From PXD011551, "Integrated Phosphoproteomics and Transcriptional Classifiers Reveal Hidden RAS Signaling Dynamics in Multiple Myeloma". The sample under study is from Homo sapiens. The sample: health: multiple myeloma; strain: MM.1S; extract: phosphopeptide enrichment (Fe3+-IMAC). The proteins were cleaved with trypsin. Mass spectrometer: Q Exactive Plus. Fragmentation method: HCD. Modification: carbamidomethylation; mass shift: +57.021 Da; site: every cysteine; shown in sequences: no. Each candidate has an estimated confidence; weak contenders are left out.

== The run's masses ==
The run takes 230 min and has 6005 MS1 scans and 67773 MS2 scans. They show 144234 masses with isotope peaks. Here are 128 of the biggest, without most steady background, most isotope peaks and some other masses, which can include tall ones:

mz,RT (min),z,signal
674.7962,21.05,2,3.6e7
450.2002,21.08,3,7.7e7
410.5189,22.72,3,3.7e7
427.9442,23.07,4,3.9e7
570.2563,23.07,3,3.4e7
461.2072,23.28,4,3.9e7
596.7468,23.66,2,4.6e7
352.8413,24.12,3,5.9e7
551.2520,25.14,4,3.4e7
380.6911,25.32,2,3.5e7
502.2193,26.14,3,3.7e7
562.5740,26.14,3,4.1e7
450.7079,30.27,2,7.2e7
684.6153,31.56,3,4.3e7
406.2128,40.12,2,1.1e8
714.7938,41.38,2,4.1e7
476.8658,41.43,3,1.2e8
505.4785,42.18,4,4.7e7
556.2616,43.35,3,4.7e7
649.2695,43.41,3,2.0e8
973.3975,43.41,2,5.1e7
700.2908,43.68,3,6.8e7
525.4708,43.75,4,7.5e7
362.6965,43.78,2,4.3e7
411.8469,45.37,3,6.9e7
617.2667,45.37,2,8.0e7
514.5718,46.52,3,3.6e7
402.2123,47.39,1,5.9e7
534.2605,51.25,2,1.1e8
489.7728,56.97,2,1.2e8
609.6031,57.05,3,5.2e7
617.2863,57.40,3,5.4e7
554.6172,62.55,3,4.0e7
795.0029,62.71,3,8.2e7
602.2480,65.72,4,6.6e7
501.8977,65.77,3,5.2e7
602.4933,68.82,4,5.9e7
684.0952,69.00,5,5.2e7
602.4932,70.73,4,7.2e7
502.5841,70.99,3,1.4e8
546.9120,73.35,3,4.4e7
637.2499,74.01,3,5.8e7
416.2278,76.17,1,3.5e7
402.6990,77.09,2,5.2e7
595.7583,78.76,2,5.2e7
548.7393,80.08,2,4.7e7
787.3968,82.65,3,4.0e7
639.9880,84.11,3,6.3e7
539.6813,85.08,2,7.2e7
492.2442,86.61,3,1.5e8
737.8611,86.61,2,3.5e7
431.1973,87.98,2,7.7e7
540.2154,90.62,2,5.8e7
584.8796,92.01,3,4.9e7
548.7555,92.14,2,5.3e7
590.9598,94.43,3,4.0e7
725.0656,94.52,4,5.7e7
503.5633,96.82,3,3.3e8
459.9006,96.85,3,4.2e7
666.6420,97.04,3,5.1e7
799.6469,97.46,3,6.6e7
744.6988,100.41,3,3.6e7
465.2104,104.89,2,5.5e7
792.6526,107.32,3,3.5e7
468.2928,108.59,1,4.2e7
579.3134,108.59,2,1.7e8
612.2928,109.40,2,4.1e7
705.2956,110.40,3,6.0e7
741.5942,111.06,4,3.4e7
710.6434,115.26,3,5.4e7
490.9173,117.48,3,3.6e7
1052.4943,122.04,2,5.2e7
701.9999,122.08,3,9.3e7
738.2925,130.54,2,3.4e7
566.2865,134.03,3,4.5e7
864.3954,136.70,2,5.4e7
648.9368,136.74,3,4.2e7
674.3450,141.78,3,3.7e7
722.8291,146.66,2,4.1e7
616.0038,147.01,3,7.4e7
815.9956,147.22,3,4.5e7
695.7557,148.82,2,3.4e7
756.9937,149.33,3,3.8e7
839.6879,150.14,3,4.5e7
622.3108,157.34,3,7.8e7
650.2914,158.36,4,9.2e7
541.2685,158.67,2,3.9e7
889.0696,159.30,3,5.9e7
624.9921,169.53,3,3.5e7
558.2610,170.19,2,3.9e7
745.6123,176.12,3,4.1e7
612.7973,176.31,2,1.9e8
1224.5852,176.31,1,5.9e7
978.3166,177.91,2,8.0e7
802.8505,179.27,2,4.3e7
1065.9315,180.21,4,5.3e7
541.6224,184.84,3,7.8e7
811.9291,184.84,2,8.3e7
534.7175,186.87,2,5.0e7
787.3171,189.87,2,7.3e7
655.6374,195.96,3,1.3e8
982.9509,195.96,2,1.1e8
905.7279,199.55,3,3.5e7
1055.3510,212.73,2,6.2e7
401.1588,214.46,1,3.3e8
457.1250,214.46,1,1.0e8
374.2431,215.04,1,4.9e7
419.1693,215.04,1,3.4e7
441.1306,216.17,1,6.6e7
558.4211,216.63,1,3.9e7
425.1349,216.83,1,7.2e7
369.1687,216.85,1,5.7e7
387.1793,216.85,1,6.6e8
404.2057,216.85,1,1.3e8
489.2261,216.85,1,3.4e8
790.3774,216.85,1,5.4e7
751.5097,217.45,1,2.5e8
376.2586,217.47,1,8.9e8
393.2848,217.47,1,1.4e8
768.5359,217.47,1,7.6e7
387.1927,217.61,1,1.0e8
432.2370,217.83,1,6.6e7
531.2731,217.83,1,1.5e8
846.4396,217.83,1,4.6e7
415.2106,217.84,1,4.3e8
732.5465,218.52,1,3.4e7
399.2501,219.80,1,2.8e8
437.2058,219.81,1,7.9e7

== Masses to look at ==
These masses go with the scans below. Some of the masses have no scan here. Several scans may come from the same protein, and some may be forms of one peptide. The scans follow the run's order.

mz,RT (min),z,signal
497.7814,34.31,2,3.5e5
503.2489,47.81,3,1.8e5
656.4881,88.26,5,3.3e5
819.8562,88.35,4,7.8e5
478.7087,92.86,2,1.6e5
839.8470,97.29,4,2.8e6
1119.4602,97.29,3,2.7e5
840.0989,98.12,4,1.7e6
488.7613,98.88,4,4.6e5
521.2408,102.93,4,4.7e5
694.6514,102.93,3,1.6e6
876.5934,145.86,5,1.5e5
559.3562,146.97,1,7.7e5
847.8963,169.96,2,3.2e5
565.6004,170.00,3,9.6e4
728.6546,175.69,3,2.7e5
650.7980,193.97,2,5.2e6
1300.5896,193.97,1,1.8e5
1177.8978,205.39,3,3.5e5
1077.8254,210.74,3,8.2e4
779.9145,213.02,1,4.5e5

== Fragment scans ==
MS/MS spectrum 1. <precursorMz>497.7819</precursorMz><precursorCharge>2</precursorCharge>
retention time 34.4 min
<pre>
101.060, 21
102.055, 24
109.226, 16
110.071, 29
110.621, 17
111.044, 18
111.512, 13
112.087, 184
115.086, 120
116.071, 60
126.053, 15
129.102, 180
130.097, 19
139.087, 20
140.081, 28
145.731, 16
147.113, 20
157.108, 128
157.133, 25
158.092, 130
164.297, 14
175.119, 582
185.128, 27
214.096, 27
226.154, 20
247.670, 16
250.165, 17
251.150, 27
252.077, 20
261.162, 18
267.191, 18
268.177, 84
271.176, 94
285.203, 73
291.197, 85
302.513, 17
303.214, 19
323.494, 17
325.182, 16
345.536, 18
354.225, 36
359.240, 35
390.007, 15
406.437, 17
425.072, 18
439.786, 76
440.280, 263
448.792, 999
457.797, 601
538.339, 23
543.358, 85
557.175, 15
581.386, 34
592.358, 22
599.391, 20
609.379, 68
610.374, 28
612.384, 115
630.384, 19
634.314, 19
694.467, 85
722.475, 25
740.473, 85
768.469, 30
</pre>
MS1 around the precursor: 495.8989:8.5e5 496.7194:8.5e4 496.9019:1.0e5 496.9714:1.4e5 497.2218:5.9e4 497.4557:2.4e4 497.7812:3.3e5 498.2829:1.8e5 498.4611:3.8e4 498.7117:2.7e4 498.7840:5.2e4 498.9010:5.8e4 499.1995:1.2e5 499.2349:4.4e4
Interpreted peaks: 175.119 y1 +R; 359.240 y3 +AL; 543.358 y5 +AL; 285.203 b2 +RK; 157.108 y1-H2O; 158.092 y1-NH3; 271.176 y2-NH3; 612.384 y6-H3PO4; 740.473 y7-H3PO4; 267.191 b2-H2O; 268.177 b2-NH3; 354.225 b3-H3PO4; 538.339 b5-H3PO4; 609.379 b6-H3PO4; 722.475 b7-H3PO4; 448.792 p-H3PO4++; 157.133 int(AL-CO); 185.128 int(AL); 112.087 imm(R-NH3)
Ranked matches:
1) RKS(ph)ALALR: 0.99
From: PALM2-AKAP2 fusion protein (PALM2AKAP2, Q9Y2D5)

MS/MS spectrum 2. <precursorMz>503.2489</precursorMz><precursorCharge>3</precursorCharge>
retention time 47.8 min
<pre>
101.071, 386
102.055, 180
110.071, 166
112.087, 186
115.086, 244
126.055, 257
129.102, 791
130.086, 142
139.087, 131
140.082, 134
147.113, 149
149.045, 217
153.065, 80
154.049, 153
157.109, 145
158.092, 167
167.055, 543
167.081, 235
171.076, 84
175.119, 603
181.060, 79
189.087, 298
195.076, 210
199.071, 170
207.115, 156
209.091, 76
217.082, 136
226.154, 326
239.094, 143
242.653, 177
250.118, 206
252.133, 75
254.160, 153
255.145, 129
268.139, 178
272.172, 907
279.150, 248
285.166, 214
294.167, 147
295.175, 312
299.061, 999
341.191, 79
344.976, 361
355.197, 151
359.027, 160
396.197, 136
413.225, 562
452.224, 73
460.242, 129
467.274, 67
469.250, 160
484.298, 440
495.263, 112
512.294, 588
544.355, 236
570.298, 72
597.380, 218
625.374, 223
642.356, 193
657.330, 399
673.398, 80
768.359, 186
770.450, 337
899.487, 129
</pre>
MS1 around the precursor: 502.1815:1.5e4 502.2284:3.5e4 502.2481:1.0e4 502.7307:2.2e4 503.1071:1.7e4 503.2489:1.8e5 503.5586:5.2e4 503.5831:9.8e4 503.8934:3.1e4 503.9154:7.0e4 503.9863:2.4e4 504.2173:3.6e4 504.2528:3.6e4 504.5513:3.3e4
Interpreted peaks: 175.119 y1 +R; 272.172 y2 +P; 285.166 b2 +QR; 413.225 b3 +Q; 207.115 b3++; 512.294 b4 +V; 625.374 b5 +L; 157.109 y1-H2O; 158.092 y1-NH3; 254.160 y2-H2O; 255.145 y2-NH3; 341.191 y3-H3PO4; 469.250 y4-H3PO4; 570.298 y5-H3PO4; 657.330 y6-H3PO4; 268.139 b2-NH3; 396.197 b3-NH3; 495.263 b4-NH3; 101.071 a1; 484.298 a4; 597.380 a5; 112.087 imm(R-NH3)
Ranked matches:
1) QRQVLQSTQS(ph)PR: 0.98
From: PALM2-AKAP2 fusion protein (PALM2AKAP2, Q9Y2D5)

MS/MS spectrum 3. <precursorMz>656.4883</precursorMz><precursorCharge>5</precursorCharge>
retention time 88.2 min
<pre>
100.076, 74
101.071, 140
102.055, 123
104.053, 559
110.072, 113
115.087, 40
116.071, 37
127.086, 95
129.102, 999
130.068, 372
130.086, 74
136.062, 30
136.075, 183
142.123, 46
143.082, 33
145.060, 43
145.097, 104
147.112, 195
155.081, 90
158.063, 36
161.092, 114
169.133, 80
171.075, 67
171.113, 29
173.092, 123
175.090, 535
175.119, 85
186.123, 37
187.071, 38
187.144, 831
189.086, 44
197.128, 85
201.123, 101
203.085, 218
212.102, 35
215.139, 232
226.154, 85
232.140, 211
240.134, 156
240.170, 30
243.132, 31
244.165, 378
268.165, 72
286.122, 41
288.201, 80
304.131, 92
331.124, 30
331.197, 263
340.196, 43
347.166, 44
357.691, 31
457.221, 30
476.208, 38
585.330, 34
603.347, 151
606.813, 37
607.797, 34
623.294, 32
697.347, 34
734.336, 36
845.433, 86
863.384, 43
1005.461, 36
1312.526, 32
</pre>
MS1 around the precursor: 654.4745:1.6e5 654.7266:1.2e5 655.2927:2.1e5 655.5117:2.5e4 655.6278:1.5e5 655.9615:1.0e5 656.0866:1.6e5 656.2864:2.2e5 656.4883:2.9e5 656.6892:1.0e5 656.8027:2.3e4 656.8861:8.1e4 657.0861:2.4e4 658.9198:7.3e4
Interpreted peaks: 147.112 y1 +K; 244.165 y2 +P; 331.197 y3 +S; 603.347 y6 +GSK; 203.085 b2 +MA; 304.131 b3 +T; 129.102 y1-H2O; 130.086 y1-NH3; 226.154 y2-H2O; 585.330 y6-H2O; 357.691 y7-NH3++; 286.122 b3-H2O; 175.090 a2; 331.124 int(SGGE); 340.196 int(KPN); 697.347 int(PNKDLE); 101.071 imm(Q); 102.055 imm(E); 104.053 imm(M)
Ranked matches:
1) MATLTSGGEKPNKDLESCS(ph)DDDNQGSKSPK isolated at M+2: 0.15
2) MATLTSGGEKPNKDLES(ph)CSDDDNQGSKSPK isolated at M+2: 0.15
3) MATLTS(ph)GGEKPNKDLESCSDDDNQGSKSPK isolated at M+2: 0.15
4) MATLT(ph)SGGEKPNKDLESCSDDDNQGSKSPK isolated at M+2: 0.10
The peaks do not settle the modification site.
From: G patch domain-containing protein 4 (GPATCH4, Q5T3I0), if the peptide is right

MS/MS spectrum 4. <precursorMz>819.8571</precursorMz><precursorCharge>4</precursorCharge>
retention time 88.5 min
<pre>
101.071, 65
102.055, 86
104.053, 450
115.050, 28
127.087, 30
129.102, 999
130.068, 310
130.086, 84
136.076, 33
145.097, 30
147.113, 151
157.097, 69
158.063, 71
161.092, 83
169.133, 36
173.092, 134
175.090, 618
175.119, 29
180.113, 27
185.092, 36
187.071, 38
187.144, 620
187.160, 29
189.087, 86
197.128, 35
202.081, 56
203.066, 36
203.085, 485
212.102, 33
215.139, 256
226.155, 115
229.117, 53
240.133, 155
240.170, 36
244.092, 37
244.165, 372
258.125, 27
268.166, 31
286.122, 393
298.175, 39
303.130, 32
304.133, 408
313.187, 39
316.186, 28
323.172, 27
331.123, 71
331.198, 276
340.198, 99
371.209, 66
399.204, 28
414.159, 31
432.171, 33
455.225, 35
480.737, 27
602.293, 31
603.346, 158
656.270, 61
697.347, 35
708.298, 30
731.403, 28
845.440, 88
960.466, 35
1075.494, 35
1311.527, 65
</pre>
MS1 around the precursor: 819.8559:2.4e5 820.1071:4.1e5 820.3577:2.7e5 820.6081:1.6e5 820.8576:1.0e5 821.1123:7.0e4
Interpreted peaks: 147.113 y1 +K; 244.165 y2 +P; 331.198 y3 +S; 603.346 y6 +GSK; 731.403 y7 +Q; 845.440 y8 +N; 960.466 y9 +D; 480.737 y9++; 1075.494 y10 +D; 203.085 b2 +MA; 304.133 b3 +T; 129.102 y1-H2O; 130.086 y1-NH3; 226.155 y2-H2O; 313.187 y3-H2O; 157.097 y3-H2O++; 286.122 b3-H2O; 399.204 b4-H2O; 175.090 a2; 115.050 int(GG); 145.097 int(AT-CO); 161.092 int(TS-CO); 173.092 int(AT); 185.092 int(SP); 187.071 int(GE); 187.144 int(TL-CO); 189.087 int(TS); 197.128 int(TL-H2O); 202.081 int(SGG); 203.066 int(SD); 212.102 int(PN); 215.139 int(TL); 229.117 int(DL); 244.092 int(GGE); 298.175 int(TLT-H2O); 303.130 int(TSGG); 316.186 int(TLT); 331.123 int(SGGE); 340.198 int(KPN); 455.225 int(PNKD); 697.347 int(PNKDLE); 101.071 imm(Q); 102.055 imm(E); 104.053 imm(M)
Ranked matches:
1) MATLTSGGEKPNKDLES(ph)CSDDDNQGSKSPK: 0.35
2) MATLTSGGEKPNKDLESCS(ph)DDDNQGSKSPK: 0.25
3) MATLTS(ph)GGEKPNKDLESCSDDDNQGSKSPK: 0.20
4) MATLT(ph)SGGEKPNKDLESCSDDDNQGSKSPK: 0.05
The peaks do not settle the modification site.
From: G patch domain-containing protein 4 (GPATCH4, Q5T3I0)

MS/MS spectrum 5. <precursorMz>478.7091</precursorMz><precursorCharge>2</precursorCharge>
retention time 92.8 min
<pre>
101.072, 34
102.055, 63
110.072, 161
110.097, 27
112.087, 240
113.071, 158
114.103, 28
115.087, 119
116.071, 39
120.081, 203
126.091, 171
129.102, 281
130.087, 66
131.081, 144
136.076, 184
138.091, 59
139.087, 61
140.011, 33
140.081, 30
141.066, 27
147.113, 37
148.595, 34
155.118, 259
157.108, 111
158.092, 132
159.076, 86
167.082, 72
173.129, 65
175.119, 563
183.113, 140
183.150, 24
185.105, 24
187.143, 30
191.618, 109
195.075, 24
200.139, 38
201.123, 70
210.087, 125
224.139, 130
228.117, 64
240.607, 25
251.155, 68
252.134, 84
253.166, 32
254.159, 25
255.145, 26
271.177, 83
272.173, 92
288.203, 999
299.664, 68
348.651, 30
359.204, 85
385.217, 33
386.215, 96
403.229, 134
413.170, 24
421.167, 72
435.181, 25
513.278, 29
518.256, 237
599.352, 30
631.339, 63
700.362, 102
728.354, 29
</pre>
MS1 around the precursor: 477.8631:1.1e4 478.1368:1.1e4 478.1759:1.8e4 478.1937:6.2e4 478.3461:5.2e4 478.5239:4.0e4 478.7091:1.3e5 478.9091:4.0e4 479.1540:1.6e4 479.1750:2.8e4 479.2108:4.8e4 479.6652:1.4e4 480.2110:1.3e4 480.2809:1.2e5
Interpreted peaks: 175.119 y1 +R; 288.203 y2 +L; 403.229 y3 +D; 518.256 y4 +D; 631.339 y5 +L; 159.076 b2 +AS; 157.108 y1-H2O; 158.092 y1-NH3; 271.177 y2-NH3; 385.217 y3-H2O; 700.362 y6-H3PO4; 141.066 b2-H2O; 131.081 a2; 112.087 imm(R-NH3)
Ranked matches:
1) ASS(ph)LDDLR: 0.95
From: Isoform 2 of 28S rRNA (cytosine-C(5))-methyltransferase (NSUN5, Q96P11-2) (or a close relative)

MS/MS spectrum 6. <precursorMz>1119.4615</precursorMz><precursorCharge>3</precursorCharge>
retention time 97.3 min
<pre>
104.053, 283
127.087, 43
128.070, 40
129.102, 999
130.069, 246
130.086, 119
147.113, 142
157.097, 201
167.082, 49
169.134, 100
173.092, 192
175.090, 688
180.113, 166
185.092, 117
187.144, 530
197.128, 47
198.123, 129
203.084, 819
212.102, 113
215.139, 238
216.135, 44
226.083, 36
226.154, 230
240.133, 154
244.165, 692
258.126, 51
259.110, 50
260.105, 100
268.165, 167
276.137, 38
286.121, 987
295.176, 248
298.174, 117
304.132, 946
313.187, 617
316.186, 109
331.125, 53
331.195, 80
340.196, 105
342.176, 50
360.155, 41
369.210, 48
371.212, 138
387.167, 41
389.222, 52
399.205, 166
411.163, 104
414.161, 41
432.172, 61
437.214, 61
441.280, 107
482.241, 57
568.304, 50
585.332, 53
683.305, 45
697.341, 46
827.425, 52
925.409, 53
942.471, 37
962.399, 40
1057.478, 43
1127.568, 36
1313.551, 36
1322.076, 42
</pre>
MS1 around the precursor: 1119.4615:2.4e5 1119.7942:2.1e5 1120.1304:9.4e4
Interpreted peaks: 147.113 y1 +K; 244.165 y2 +P; 411.163 y3 +S(ph); 683.305 y6 +GSK; 925.409 y8 +NQ; 203.084 b2 +MA; 304.132 b3 +T; 129.102 y1-H2O; 130.086 y1-NH3; 226.154 y2-H2O; 313.187 y3-H3PO4; 157.097 y3-H3PO4++; 441.280 y4-H3PO4; 585.332 y6-H3PO4; 286.121 b3-H2O; 399.205 b4-H2O; 175.090 a2; 276.137 a3; 173.092 int(AT); 187.144 int(TL-CO); 197.128 int(TL-H2O); 198.123 int(SK-H2O); 212.102 int(PN); 215.139 int(TL); 216.135 int(SK); 298.174 int(TLT-H2O); 316.186 int(TLT); 340.196 int(KPN); 568.304 int(PNKDL); 104.053 imm(M)
Ranked matches:
1) MATLTS(ph)GGEKPNKDLESCSDDDNQGSKS(ph)PK: 0.35
2) MATLT(ph)SGGEKPNKDLESCSDDDNQGSKS(ph)PK: 0.20
3) MATLTSGGEKPNKDLES(ph)CSDDDNQGSKS(ph)PK: 0.15
4) MATLTSGGEKPNKDLESCS(ph)DDDNQGSKS(ph)PK: 0.15
The peaks do not settle the modification site.
From: G patch domain-containing protein 4 (GPATCH4, Q5T3I0)

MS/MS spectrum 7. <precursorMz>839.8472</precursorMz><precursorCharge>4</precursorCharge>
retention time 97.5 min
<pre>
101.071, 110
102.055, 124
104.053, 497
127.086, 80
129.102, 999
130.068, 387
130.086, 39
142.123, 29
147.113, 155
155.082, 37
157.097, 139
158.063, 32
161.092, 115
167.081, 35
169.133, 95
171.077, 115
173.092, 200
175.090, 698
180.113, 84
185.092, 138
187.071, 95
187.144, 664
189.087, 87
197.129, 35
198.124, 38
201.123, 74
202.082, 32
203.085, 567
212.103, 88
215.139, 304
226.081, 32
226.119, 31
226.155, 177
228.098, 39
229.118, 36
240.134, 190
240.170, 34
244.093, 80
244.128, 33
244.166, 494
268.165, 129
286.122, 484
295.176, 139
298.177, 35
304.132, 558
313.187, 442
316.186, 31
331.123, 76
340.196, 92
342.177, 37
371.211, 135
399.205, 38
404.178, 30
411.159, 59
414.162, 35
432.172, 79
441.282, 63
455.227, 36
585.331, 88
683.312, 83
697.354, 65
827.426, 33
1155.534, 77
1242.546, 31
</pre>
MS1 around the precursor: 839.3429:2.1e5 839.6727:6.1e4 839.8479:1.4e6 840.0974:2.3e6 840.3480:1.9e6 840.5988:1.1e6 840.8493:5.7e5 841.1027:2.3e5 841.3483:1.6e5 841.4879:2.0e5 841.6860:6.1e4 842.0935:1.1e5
Interpreted peaks: 147.113 y1 +K; 244.166 y2 +P; 411.159 y3 +S(ph); 683.312 y6 +GSK; 203.085 b2 +MA; 304.132 b3 +T; 129.102 y1-H2O; 130.086 y1-NH3; 226.155 y2-H2O; 313.187 y3-H3PO4; 157.097 y3-H3PO4++; 441.282 y4-H3PO4; 585.331 y6-H3PO4; 286.122 b3-H2O; 399.205 b4-H2O; 175.090 a2; 155.082 int(AT-H2O); 173.092 int(AT); 187.071 int(GE); 187.144 int(TL-CO); 197.129 int(TL-H2O); 201.123 int(DL-CO); 212.103 int(PN); 215.139 int(TL); 226.081 int(GGE-H2O); 229.118 int(DL); 244.093 int(GGE); 244.128 int(KD); 298.177 int(TLT-H2O); 316.186 int(TLT); 340.196 int(KPN); 455.227 int(PNKD); 697.354 int(PNKDLE); 101.071 imm(Q); 102.055 imm(E); 104.053 imm(M)
Ranked matches:
1) MATLTS(ph)GGEKPNKDLESCSDDDNQGSKS(ph)PK: 0.35
2) MATLTSGGEKPNKDLES(ph)CSDDDNQGSKS(ph)PK: 0.20
3) MATLTSGGEKPNKDLESCS(ph)DDDNQGSKS(ph)PK: 0.20
4) MATLT(ph)SGGEKPNKDLESCSDDDNQGSKS(ph)PK: 0.15
The peaks do not settle the modification site.
From: G patch domain-containing protein 4 (GPATCH4, Q5T3I0)

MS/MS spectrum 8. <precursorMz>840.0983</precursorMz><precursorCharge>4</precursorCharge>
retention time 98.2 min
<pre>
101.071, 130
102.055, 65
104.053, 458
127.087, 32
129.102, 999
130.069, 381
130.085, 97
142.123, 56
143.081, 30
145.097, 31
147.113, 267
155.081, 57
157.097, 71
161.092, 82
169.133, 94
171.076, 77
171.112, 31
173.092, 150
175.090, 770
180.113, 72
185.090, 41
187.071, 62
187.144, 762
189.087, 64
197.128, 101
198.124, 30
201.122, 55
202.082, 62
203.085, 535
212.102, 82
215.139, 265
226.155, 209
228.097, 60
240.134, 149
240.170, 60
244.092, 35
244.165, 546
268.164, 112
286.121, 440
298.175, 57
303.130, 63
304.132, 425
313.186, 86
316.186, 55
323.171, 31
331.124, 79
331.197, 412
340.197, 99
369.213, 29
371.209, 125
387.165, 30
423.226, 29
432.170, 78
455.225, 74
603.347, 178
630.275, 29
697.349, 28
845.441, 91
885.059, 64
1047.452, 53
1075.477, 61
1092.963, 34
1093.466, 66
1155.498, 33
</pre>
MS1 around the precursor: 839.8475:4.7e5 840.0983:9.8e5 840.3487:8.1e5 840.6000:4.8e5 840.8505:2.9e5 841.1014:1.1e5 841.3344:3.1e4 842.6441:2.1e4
Interpreted peaks: 147.113 y1 +K; 244.165 y2 +P; 331.197 y3 +S; 603.347 y6 +GSK; 845.441 y8 +NQ; 423.226 y8++; 203.085 b2 +MA; 304.132 b3 +T; 129.102 y1-H2O; 130.085 y1-NH3; 226.155 y2-H2O; 313.186 y3-H2O; 157.097 y3-H2O++; 630.275 y12-H3PO4++; 286.121 b3-H2O; 175.090 a2; 145.097 int(AT-CO); 155.081 int(AT-H2O); 173.092 int(AT); 185.090 int(SP); 187.071 int(GE); 187.144 int(TL-CO); 197.128 int(TL-H2O); 212.102 int(PN); 215.139 int(TL); 244.092 int(GGE); 298.175 int(TLT-H2O); 316.186 int(TLT); 340.197 int(KPN); 455.225 int(PNKD); 697.349 int(PNKDLE); 101.071 imm(Q); 102.055 imm(E); 104.053 imm(M)
Ranked matches:
1) MATLTS(ph)GGEKPNKDLESCS(ph)DDDNQGSKSPK isolated at M+1: 0.40
2) MATLT(ph)SGGEKPNKDLESCS(ph)DDDNQGSKSPK isolated at M+1: 0.15
3) MATLTSGGEKPNKDLES(ph)CS(ph)DDDNQGSKSPK isolated at M+1: 0.15
4) MATLTS(ph)GGEKPNKDLES(ph)CSDDDNQGSKSPK isolated at M+1: 0.10
The peaks do not settle the modification site.
From: G patch domain-containing protein 4 (GPATCH4, Q5T3I0), if the peptide is right

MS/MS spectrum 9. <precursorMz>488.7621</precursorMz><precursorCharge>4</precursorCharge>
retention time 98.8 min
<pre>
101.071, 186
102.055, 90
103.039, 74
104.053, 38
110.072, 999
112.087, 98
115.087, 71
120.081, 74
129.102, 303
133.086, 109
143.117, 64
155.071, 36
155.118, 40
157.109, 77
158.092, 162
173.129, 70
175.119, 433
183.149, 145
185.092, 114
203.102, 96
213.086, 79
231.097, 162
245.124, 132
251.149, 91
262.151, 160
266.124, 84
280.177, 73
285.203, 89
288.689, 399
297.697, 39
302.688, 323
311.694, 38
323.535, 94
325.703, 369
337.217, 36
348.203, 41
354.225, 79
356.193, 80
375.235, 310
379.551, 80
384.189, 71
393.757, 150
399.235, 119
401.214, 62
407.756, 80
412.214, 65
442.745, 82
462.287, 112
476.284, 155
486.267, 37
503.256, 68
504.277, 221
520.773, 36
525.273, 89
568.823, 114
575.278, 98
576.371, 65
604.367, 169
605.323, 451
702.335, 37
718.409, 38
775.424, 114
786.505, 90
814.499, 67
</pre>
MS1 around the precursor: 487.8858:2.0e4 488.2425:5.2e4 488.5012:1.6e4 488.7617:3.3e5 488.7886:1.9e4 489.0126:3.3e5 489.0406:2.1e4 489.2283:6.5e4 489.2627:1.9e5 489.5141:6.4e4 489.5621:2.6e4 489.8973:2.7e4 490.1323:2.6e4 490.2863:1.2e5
Interpreted peaks: 175.119 y1 +R; 262.151 y2 +S; 375.235 y3 +L; 504.277 y4 +E; 605.323 y5 +T; 718.409 y6 +I; 775.424 y7 +G; 520.773 y9++ +HQ; 285.203 b2 +RK; 702.335 b5 +S(ph)LH; 525.273 b8++ +PIH; 412.214 b10+++ +QG; 157.109 y1-H2O; 158.092 y1-NH3; 245.124 y2-NH3; 486.267 y4-H2O; 354.225 b3-H3PO4; 604.367 b5-H3PO4; 302.688 b5-H3PO4++; 814.499 b7-H3PO4; 407.756 b7-H3PO4++; 476.284 b8-H3PO4++; 568.823 b10-H3PO4++; 203.102 int(TE-CO); 213.086 int(TE-H2O); 231.097 int(TE); 251.149 int(LH); 266.124 int(HQ); 348.203 int(LHP); 101.071 imm(Q); 102.055 imm(E); 110.072 imm(H); 112.087 imm(R-NH3)
Ranked matches:
1) RKS(ph)LHPIHQGITELSR: 0.99
From: Kinetochore-associated protein DSN1 homolog (DSN1, Q9H410)

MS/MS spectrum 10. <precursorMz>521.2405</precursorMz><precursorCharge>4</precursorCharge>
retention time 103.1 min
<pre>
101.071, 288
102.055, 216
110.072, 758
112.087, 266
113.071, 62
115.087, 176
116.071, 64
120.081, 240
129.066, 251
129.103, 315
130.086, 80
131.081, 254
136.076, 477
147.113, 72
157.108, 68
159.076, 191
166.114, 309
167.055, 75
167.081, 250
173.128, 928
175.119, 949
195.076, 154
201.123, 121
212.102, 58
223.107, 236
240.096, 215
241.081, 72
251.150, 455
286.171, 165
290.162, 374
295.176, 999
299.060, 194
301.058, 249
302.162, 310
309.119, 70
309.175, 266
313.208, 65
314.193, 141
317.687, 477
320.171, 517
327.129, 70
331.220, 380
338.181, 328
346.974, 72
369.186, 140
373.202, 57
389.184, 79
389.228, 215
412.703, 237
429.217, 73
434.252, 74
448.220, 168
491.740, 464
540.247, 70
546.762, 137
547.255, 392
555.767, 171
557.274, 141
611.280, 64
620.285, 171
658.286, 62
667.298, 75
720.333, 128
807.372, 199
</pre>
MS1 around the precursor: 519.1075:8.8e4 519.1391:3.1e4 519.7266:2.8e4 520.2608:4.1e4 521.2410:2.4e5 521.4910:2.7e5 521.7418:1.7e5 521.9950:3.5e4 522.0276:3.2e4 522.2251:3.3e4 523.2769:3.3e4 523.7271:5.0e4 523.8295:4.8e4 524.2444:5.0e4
Interpreted peaks: 175.119 y1 +R; 331.220 y2 +R; 166.114 y2++; 369.186 y5++ +YQD; 412.703 y6++ +S; 448.220 y7++ +A; 491.740 y8++ +S; 555.767 y9++ +Q; 620.285 y10++ +E; 201.123 b2 +SL; 338.181 b3 +H; 157.108 y1-H2O; 313.208 y2-H2O; 314.193 y2-NH3; 429.217 y3-NH3; 557.274 y4-NH3; 720.333 y5-NH3; 807.372 y6-NH3; 546.762 y9-H2O++; 547.255 y9-NH3++; 611.280 y10-H2O++; 320.171 b3-H2O; 309.175 b6-H3PO4++; 373.202 b7-H3PO4++; 173.128 a2; 131.081 int(SA-CO); 159.076 int(SA); 251.150 int(LH); 101.071 imm(Q); 102.055 imm(E); 110.072 imm(H); 112.087 imm(R-NH3); 136.076 imm(Y)
Ranked matches:
1) SLHLS(ph)PQEQSASYQDRR: 0.99
From: Kinetochore-associated protein DSN1 homolog (DSN1, Q9H410)

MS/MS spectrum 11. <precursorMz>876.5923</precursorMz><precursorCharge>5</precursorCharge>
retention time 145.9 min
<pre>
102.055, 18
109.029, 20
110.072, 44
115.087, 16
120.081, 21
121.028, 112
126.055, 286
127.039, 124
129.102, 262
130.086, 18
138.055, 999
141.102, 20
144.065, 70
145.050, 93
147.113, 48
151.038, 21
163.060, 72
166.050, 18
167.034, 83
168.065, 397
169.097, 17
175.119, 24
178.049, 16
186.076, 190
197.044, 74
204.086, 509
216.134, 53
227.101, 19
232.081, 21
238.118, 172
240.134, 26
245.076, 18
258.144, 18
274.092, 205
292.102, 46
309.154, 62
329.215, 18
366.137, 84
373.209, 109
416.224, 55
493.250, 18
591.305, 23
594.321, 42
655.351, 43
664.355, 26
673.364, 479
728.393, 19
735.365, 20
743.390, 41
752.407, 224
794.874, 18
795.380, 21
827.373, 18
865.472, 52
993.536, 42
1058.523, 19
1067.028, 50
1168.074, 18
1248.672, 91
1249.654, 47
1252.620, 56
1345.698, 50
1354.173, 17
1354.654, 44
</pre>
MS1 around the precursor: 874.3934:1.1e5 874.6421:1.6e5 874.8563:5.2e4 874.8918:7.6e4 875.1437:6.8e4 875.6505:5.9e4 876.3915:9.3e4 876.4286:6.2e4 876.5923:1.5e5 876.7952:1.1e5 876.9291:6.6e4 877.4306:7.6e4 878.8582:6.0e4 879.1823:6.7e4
Interpreted peaks: -
Ranked matches: unassigned

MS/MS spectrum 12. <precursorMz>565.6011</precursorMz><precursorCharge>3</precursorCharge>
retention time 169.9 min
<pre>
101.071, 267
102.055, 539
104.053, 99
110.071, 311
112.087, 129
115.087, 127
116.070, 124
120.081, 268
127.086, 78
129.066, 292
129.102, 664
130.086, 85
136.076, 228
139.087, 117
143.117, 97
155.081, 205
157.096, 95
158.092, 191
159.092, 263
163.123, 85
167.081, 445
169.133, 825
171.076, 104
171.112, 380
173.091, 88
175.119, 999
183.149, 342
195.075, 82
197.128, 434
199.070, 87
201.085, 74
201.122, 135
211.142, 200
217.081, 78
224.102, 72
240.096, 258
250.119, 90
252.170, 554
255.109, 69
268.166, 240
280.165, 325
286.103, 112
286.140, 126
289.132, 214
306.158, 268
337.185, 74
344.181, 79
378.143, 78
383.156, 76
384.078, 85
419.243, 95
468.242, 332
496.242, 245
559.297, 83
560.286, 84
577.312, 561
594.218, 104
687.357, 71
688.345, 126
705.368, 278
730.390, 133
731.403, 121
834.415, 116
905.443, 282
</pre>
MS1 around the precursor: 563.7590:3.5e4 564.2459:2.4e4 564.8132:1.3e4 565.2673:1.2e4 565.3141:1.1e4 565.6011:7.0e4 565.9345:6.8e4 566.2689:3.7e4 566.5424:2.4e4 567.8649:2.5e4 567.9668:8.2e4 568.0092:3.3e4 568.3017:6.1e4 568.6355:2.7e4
Interpreted peaks: 175.119 y1 +R; 306.158 y2 +M; 419.243 y3 +L; 577.312 y5 +GT; 705.368 y6 +Q; 834.415 y7 +E; 905.443 y8 +A; 217.081 b2 +SE; 384.078 b3 +S(ph); 594.218 b5 +PI; 158.092 y1-NH3; 289.132 y2-NH3; 559.297 y5-H2O; 560.286 y5-NH3; 687.357 y6-H2O; 688.345 y6-NH3; 344.181 y6-H2O++; 199.070 b2-H2O; 286.103 b3-H3PO4; 383.156 b4-H3PO4; 496.242 b5-H3PO4; 268.166 int(PVA); 378.143 int(S(ph)PI); 101.071 imm(Q); 102.055 imm(E); 104.053 imm(M); 112.087 imm(R-NH3)
Ranked matches:
1) SES(ph)PIPVAEQGTLMR: 0.95
From: Zinc finger BED domain-containing protein 6 (ZBED6, P86452)

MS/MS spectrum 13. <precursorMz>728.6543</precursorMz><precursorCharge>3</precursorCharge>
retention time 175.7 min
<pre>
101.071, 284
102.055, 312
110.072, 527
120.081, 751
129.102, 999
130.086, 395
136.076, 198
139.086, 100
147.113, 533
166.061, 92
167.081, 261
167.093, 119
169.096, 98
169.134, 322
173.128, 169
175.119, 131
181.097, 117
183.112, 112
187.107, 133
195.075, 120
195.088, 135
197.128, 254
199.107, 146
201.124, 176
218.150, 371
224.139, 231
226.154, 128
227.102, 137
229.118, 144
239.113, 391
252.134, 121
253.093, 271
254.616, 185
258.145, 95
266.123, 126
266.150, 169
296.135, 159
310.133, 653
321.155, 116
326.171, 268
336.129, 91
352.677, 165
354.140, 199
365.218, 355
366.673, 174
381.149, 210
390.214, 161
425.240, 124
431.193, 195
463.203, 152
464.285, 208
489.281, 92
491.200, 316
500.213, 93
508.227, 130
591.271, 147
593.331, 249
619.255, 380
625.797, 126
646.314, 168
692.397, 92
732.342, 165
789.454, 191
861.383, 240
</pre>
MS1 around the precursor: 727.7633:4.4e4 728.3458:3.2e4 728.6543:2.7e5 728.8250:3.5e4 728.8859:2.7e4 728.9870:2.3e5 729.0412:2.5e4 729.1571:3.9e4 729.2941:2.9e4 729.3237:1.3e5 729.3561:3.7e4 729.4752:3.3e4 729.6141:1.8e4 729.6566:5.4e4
Interpreted peaks: 147.113 y1 +K; 218.150 y2 +A; 365.218 y3 +F; 183.112 y3++; 464.285 y4 +V; 593.331 y5 +E; 692.397 y6 +V; 789.454 y7 +P; 239.113 b2 +TH; 354.140 b3 +D; 491.200 b4 +H; 619.255 b5 +Q; 310.133 b5++; 732.342 b6 +L; 366.673 b6++; 861.383 b7 +E; 431.193 b7++; 129.102 y1-H2O; 130.086 y1-NH3; 201.124 y2-NH3; 336.129 b3-H2O; 463.203 a4; 169.134 int(PV-CO); 197.128 int(PV); 229.118 int(VE); 253.093 int(HD); 266.123 int(HQ); 326.171 int(PVE); 381.149 int(DHQ); 425.240 int(PVEV); 101.071 imm(Q); 102.055 imm(E); 110.072 imm(H); 120.081 imm(F)
Ranked matches:
1) THDHQLESS(ph)LS(ph)PVEVFAK: 0.55
2) THDHQLES(ph)SLS(ph)PVEVFAK: 0.40
The peaks do not settle the modification site.
From: Kinetochore-associated protein DSN1 homolog (DSN1, Q9H410)

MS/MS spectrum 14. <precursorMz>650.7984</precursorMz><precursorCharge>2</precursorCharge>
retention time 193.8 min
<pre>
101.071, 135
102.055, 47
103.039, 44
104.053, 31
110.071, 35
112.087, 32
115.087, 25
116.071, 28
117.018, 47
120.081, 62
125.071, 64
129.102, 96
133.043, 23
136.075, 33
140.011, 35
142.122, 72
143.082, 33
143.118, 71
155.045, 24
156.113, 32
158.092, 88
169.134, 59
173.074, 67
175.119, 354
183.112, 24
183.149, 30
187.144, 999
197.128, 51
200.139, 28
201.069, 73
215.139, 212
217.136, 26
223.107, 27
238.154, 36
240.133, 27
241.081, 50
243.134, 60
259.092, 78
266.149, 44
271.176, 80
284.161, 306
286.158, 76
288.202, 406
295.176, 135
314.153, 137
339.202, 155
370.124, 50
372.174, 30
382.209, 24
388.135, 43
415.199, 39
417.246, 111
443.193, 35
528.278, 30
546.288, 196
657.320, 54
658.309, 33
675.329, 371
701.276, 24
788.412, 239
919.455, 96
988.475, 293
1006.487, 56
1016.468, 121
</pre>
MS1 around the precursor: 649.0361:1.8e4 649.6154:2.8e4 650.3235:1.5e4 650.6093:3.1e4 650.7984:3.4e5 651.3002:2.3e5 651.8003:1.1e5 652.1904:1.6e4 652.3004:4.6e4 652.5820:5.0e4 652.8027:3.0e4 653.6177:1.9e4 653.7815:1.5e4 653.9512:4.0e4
Interpreted peaks: 175.119 y1 +R; 288.202 y2 +I; 417.246 y3 +E; 546.288 y4 +E; 675.329 y5 +E; 788.412 y6 +I; 919.455 y7 +M; 215.139 b2 +TL; 158.092 y1-NH3; 271.176 y2-NH3; 528.278 y4-H2O; 658.309 y5-NH3; 988.475 y8-H3PO4; 197.128 b2-H2O; 284.161 b3-H3PO4; 415.199 b4-H3PO4; 187.144 a2; 241.081 int(EE-H2O); 243.134 int(IE); 259.092 int(EE); 370.124 int(EEE-H2O); 372.174 int(IEE); 388.135 int(EEE); 102.055 imm(E); 104.053 imm(M); 112.087 imm(R-NH3)
Ranked matches:
1) TLS(ph)MIEEEIR: 0.95
From: PALM2-AKAP2 fusion protein (PALM2AKAP2, Q9Y2D5)

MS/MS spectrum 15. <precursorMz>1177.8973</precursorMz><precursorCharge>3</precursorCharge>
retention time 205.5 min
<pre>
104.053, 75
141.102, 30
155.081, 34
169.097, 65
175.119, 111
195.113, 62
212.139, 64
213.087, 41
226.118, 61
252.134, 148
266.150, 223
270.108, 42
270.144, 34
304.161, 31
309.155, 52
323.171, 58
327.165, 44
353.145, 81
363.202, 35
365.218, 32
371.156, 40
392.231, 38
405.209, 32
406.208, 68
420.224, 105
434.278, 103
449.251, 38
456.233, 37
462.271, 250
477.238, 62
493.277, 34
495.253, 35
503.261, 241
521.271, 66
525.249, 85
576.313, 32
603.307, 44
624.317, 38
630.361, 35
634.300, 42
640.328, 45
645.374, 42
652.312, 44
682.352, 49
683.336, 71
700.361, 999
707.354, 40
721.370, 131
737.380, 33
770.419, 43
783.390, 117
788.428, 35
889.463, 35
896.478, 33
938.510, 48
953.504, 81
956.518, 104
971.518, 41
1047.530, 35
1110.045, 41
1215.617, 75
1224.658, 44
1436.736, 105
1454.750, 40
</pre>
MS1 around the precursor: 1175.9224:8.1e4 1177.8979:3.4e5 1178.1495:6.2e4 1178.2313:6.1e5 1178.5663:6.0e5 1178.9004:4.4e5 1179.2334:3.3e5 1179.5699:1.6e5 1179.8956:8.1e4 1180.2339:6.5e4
Interpreted peaks: 175.119 y1 +R; 304.161 y2 +E; 405.209 y3 +T; 603.307 y5 +PT; 700.361 y6 +P; 525.249 b6; 721.370 b8 +PV; 889.463 b10 +PA; 1047.530 b12 +GT; 1215.617 b14 +PA; 682.352 y6-H2O; 683.336 y6-NH3; 896.478 y8-H3PO4; 953.504 y9-H3PO4; 1224.658 y12-H3PO4; 1436.736 y14-H3PO4; 1110.045 y22-H3PO4++; 141.102 int(PA-CO); 155.081 int(PG); 169.097 int(PA); 195.113 int(PP); 213.087 int(PD); 226.118 int(PAG); 252.134 int(PPG); 266.150 int(PPA); 270.108 int(PDG); 270.144 int(TPA); 323.171 int(APPG); 327.165 int(PAGT); 363.202 int(PPAP); 365.218 int(PAPV); 371.156 int(PDGT); 420.224 int(PAPPG); 462.271 int(PPAPV); 495.253 int(PAGTPA); 521.271 int(PPGPAT); 104.053 imm(M)
Ranked matches:
1) GAMPPAPVPAGTPAPPGPATMMPDGTLGLT(ph)PPTTER: 0.65
2) GAMPPAPVPAGTPAPPGPATMMPDGT(ph)LGLTPPTTER: 0.20
The peaks do not settle the modification site.
From: Non-POU domain-containing octamer-binding protein (NONO, Q15233)

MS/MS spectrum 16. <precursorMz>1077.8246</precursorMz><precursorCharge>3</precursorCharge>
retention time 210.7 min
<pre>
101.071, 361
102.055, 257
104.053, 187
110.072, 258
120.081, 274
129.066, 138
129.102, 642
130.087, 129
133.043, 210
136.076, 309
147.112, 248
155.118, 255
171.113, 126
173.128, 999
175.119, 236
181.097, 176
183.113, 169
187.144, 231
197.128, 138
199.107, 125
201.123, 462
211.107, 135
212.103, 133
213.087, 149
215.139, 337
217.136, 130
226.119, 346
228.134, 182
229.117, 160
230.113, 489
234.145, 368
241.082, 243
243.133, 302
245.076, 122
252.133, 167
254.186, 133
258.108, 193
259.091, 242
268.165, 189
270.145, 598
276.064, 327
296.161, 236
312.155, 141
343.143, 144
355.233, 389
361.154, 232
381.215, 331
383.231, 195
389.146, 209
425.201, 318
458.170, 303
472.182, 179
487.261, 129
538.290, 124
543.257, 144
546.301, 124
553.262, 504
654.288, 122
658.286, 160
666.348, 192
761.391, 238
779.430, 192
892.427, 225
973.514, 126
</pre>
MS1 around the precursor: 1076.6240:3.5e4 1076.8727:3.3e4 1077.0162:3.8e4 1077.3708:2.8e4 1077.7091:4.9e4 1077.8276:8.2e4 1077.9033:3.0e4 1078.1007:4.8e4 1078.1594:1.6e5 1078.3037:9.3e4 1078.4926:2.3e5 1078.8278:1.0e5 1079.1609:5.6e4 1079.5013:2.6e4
Interpreted peaks: 147.112 y1 +K; 234.145 y2 +S; 381.215 y3 +F; 553.262 y5 +GD; 666.348 y6 +I; 779.430 y7 +L; 973.514 y9 +GH; 487.261 y9++; 201.123 b2 +TV; 129.102 y1-H2O; 130.087 y1-NH3; 183.113 b2-H2O; 270.145 b3-H3PO4; 383.231 b4-H3PO4; 543.257 b5-H3PO4; 658.286 b6-H3PO4; 173.128 a2; 343.143 int(TQM-H2O); 361.154 int(TQM); 389.146 int(LCD); 101.071 imm(Q); 102.055 imm(E); 104.053 imm(M); 110.072 imm(H); 120.081 imm(F); 133.043 imm(C(cam))
Ranked matches:
1) TVS(ph)LCDITITQMLEEDSNQGHLIGDFSK: 0.40
2) TVSLCDITITQMLEEDS(ph)NQGHLIGDFSK: 0.30
3) TVSLCDIT(ph)ITQMLEEDSNQGHLIGDFSK: 0.05
The peaks do not settle the modification site.
From: M-phase inducer phosphatase 3 (CDC25C, P30307), if the peptide is right

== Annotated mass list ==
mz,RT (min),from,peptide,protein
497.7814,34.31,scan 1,RKS(ph)ALALR,PALM2AKAP2
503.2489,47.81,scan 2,QRQVLQSTQS(ph)PR,PALM2AKAP2
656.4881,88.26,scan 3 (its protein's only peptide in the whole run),MATLTSGGEKPNKDLESCS(ph)DDDNQGSKSPK isolated at M+2 (only a guess),"GPATCH4, if the peptide is right (rests on one peptide)"
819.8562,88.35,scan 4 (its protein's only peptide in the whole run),MATLTSGGEKPNKDLES(ph)CSDDDNQGSKSPK (site uncertain),GPATCH4 (rests on one peptide)
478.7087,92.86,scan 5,ASS(ph)LDDLR,NSUN5 (or a close relative)
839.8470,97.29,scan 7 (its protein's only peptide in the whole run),MATLTS(ph)GGEKPNKDLESCSDDDNQGSKS(ph)PK (site uncertain),GPATCH4 (rests on one peptide)
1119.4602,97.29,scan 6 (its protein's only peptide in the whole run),MATLTS(ph)GGEKPNKDLESCSDDDNQGSKS(ph)PK (site uncertain),GPATCH4 (rests on one peptide)
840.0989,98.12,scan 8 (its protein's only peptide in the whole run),MATLTS(ph)GGEKPNKDLESCS(ph)DDDNQGSKSPK isolated at M+1 (only a guess),"GPATCH4, if the peptide is right (rests on one peptide)"
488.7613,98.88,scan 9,RKS(ph)LHPIHQGITELSR,DSN1
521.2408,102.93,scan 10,SLHLS(ph)PQEQSASYQDRR,DSN1
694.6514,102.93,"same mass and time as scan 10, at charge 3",SLHLS(ph)PQEQSASYQDRR,DSN1
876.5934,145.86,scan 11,unassigned,-
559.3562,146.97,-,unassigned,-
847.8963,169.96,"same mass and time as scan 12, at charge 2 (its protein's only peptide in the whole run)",SES(ph)PIPVAEQGTLMR,ZBED6 (rests on one peptide)
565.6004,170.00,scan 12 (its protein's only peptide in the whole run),SES(ph)PIPVAEQGTLMR,ZBED6 (rests on one peptide)
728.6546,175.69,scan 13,THDHQLESS(ph)LS(ph)PVEVFAK (site uncertain),DSN1
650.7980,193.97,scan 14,TLS(ph)MIEEEIR,PALM2AKAP2
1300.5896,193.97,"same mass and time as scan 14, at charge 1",TLS(ph)MIEEEIR,PALM2AKAP2
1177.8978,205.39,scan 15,GAMPPAPVPAGTPAPPGPATMMPDGTLGLT(ph)PPTTER (site uncertain),NONO
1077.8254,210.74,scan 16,TVS(ph)LCDITITQMLEEDSNQGHLIGDFSK (only a guess),"CDC25C, if the peptide is right"
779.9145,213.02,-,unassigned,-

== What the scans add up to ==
- Scans 1, 2 and 14: 3 peptides of PALM2-AKAP2 fusion protein (PALM2AKAP2, Q9Y2D5). These scans cover residues 949-958, 970-981 and 1081-1088 of its 1103 residues.
- Scans 9, 10 and 13: 3 peptides of Kinetochore-associated protein DSN1 homolog (DSN1, Q9H410). These scans cover residues 20-37, 77-93 and 107-122 of its 356 residues.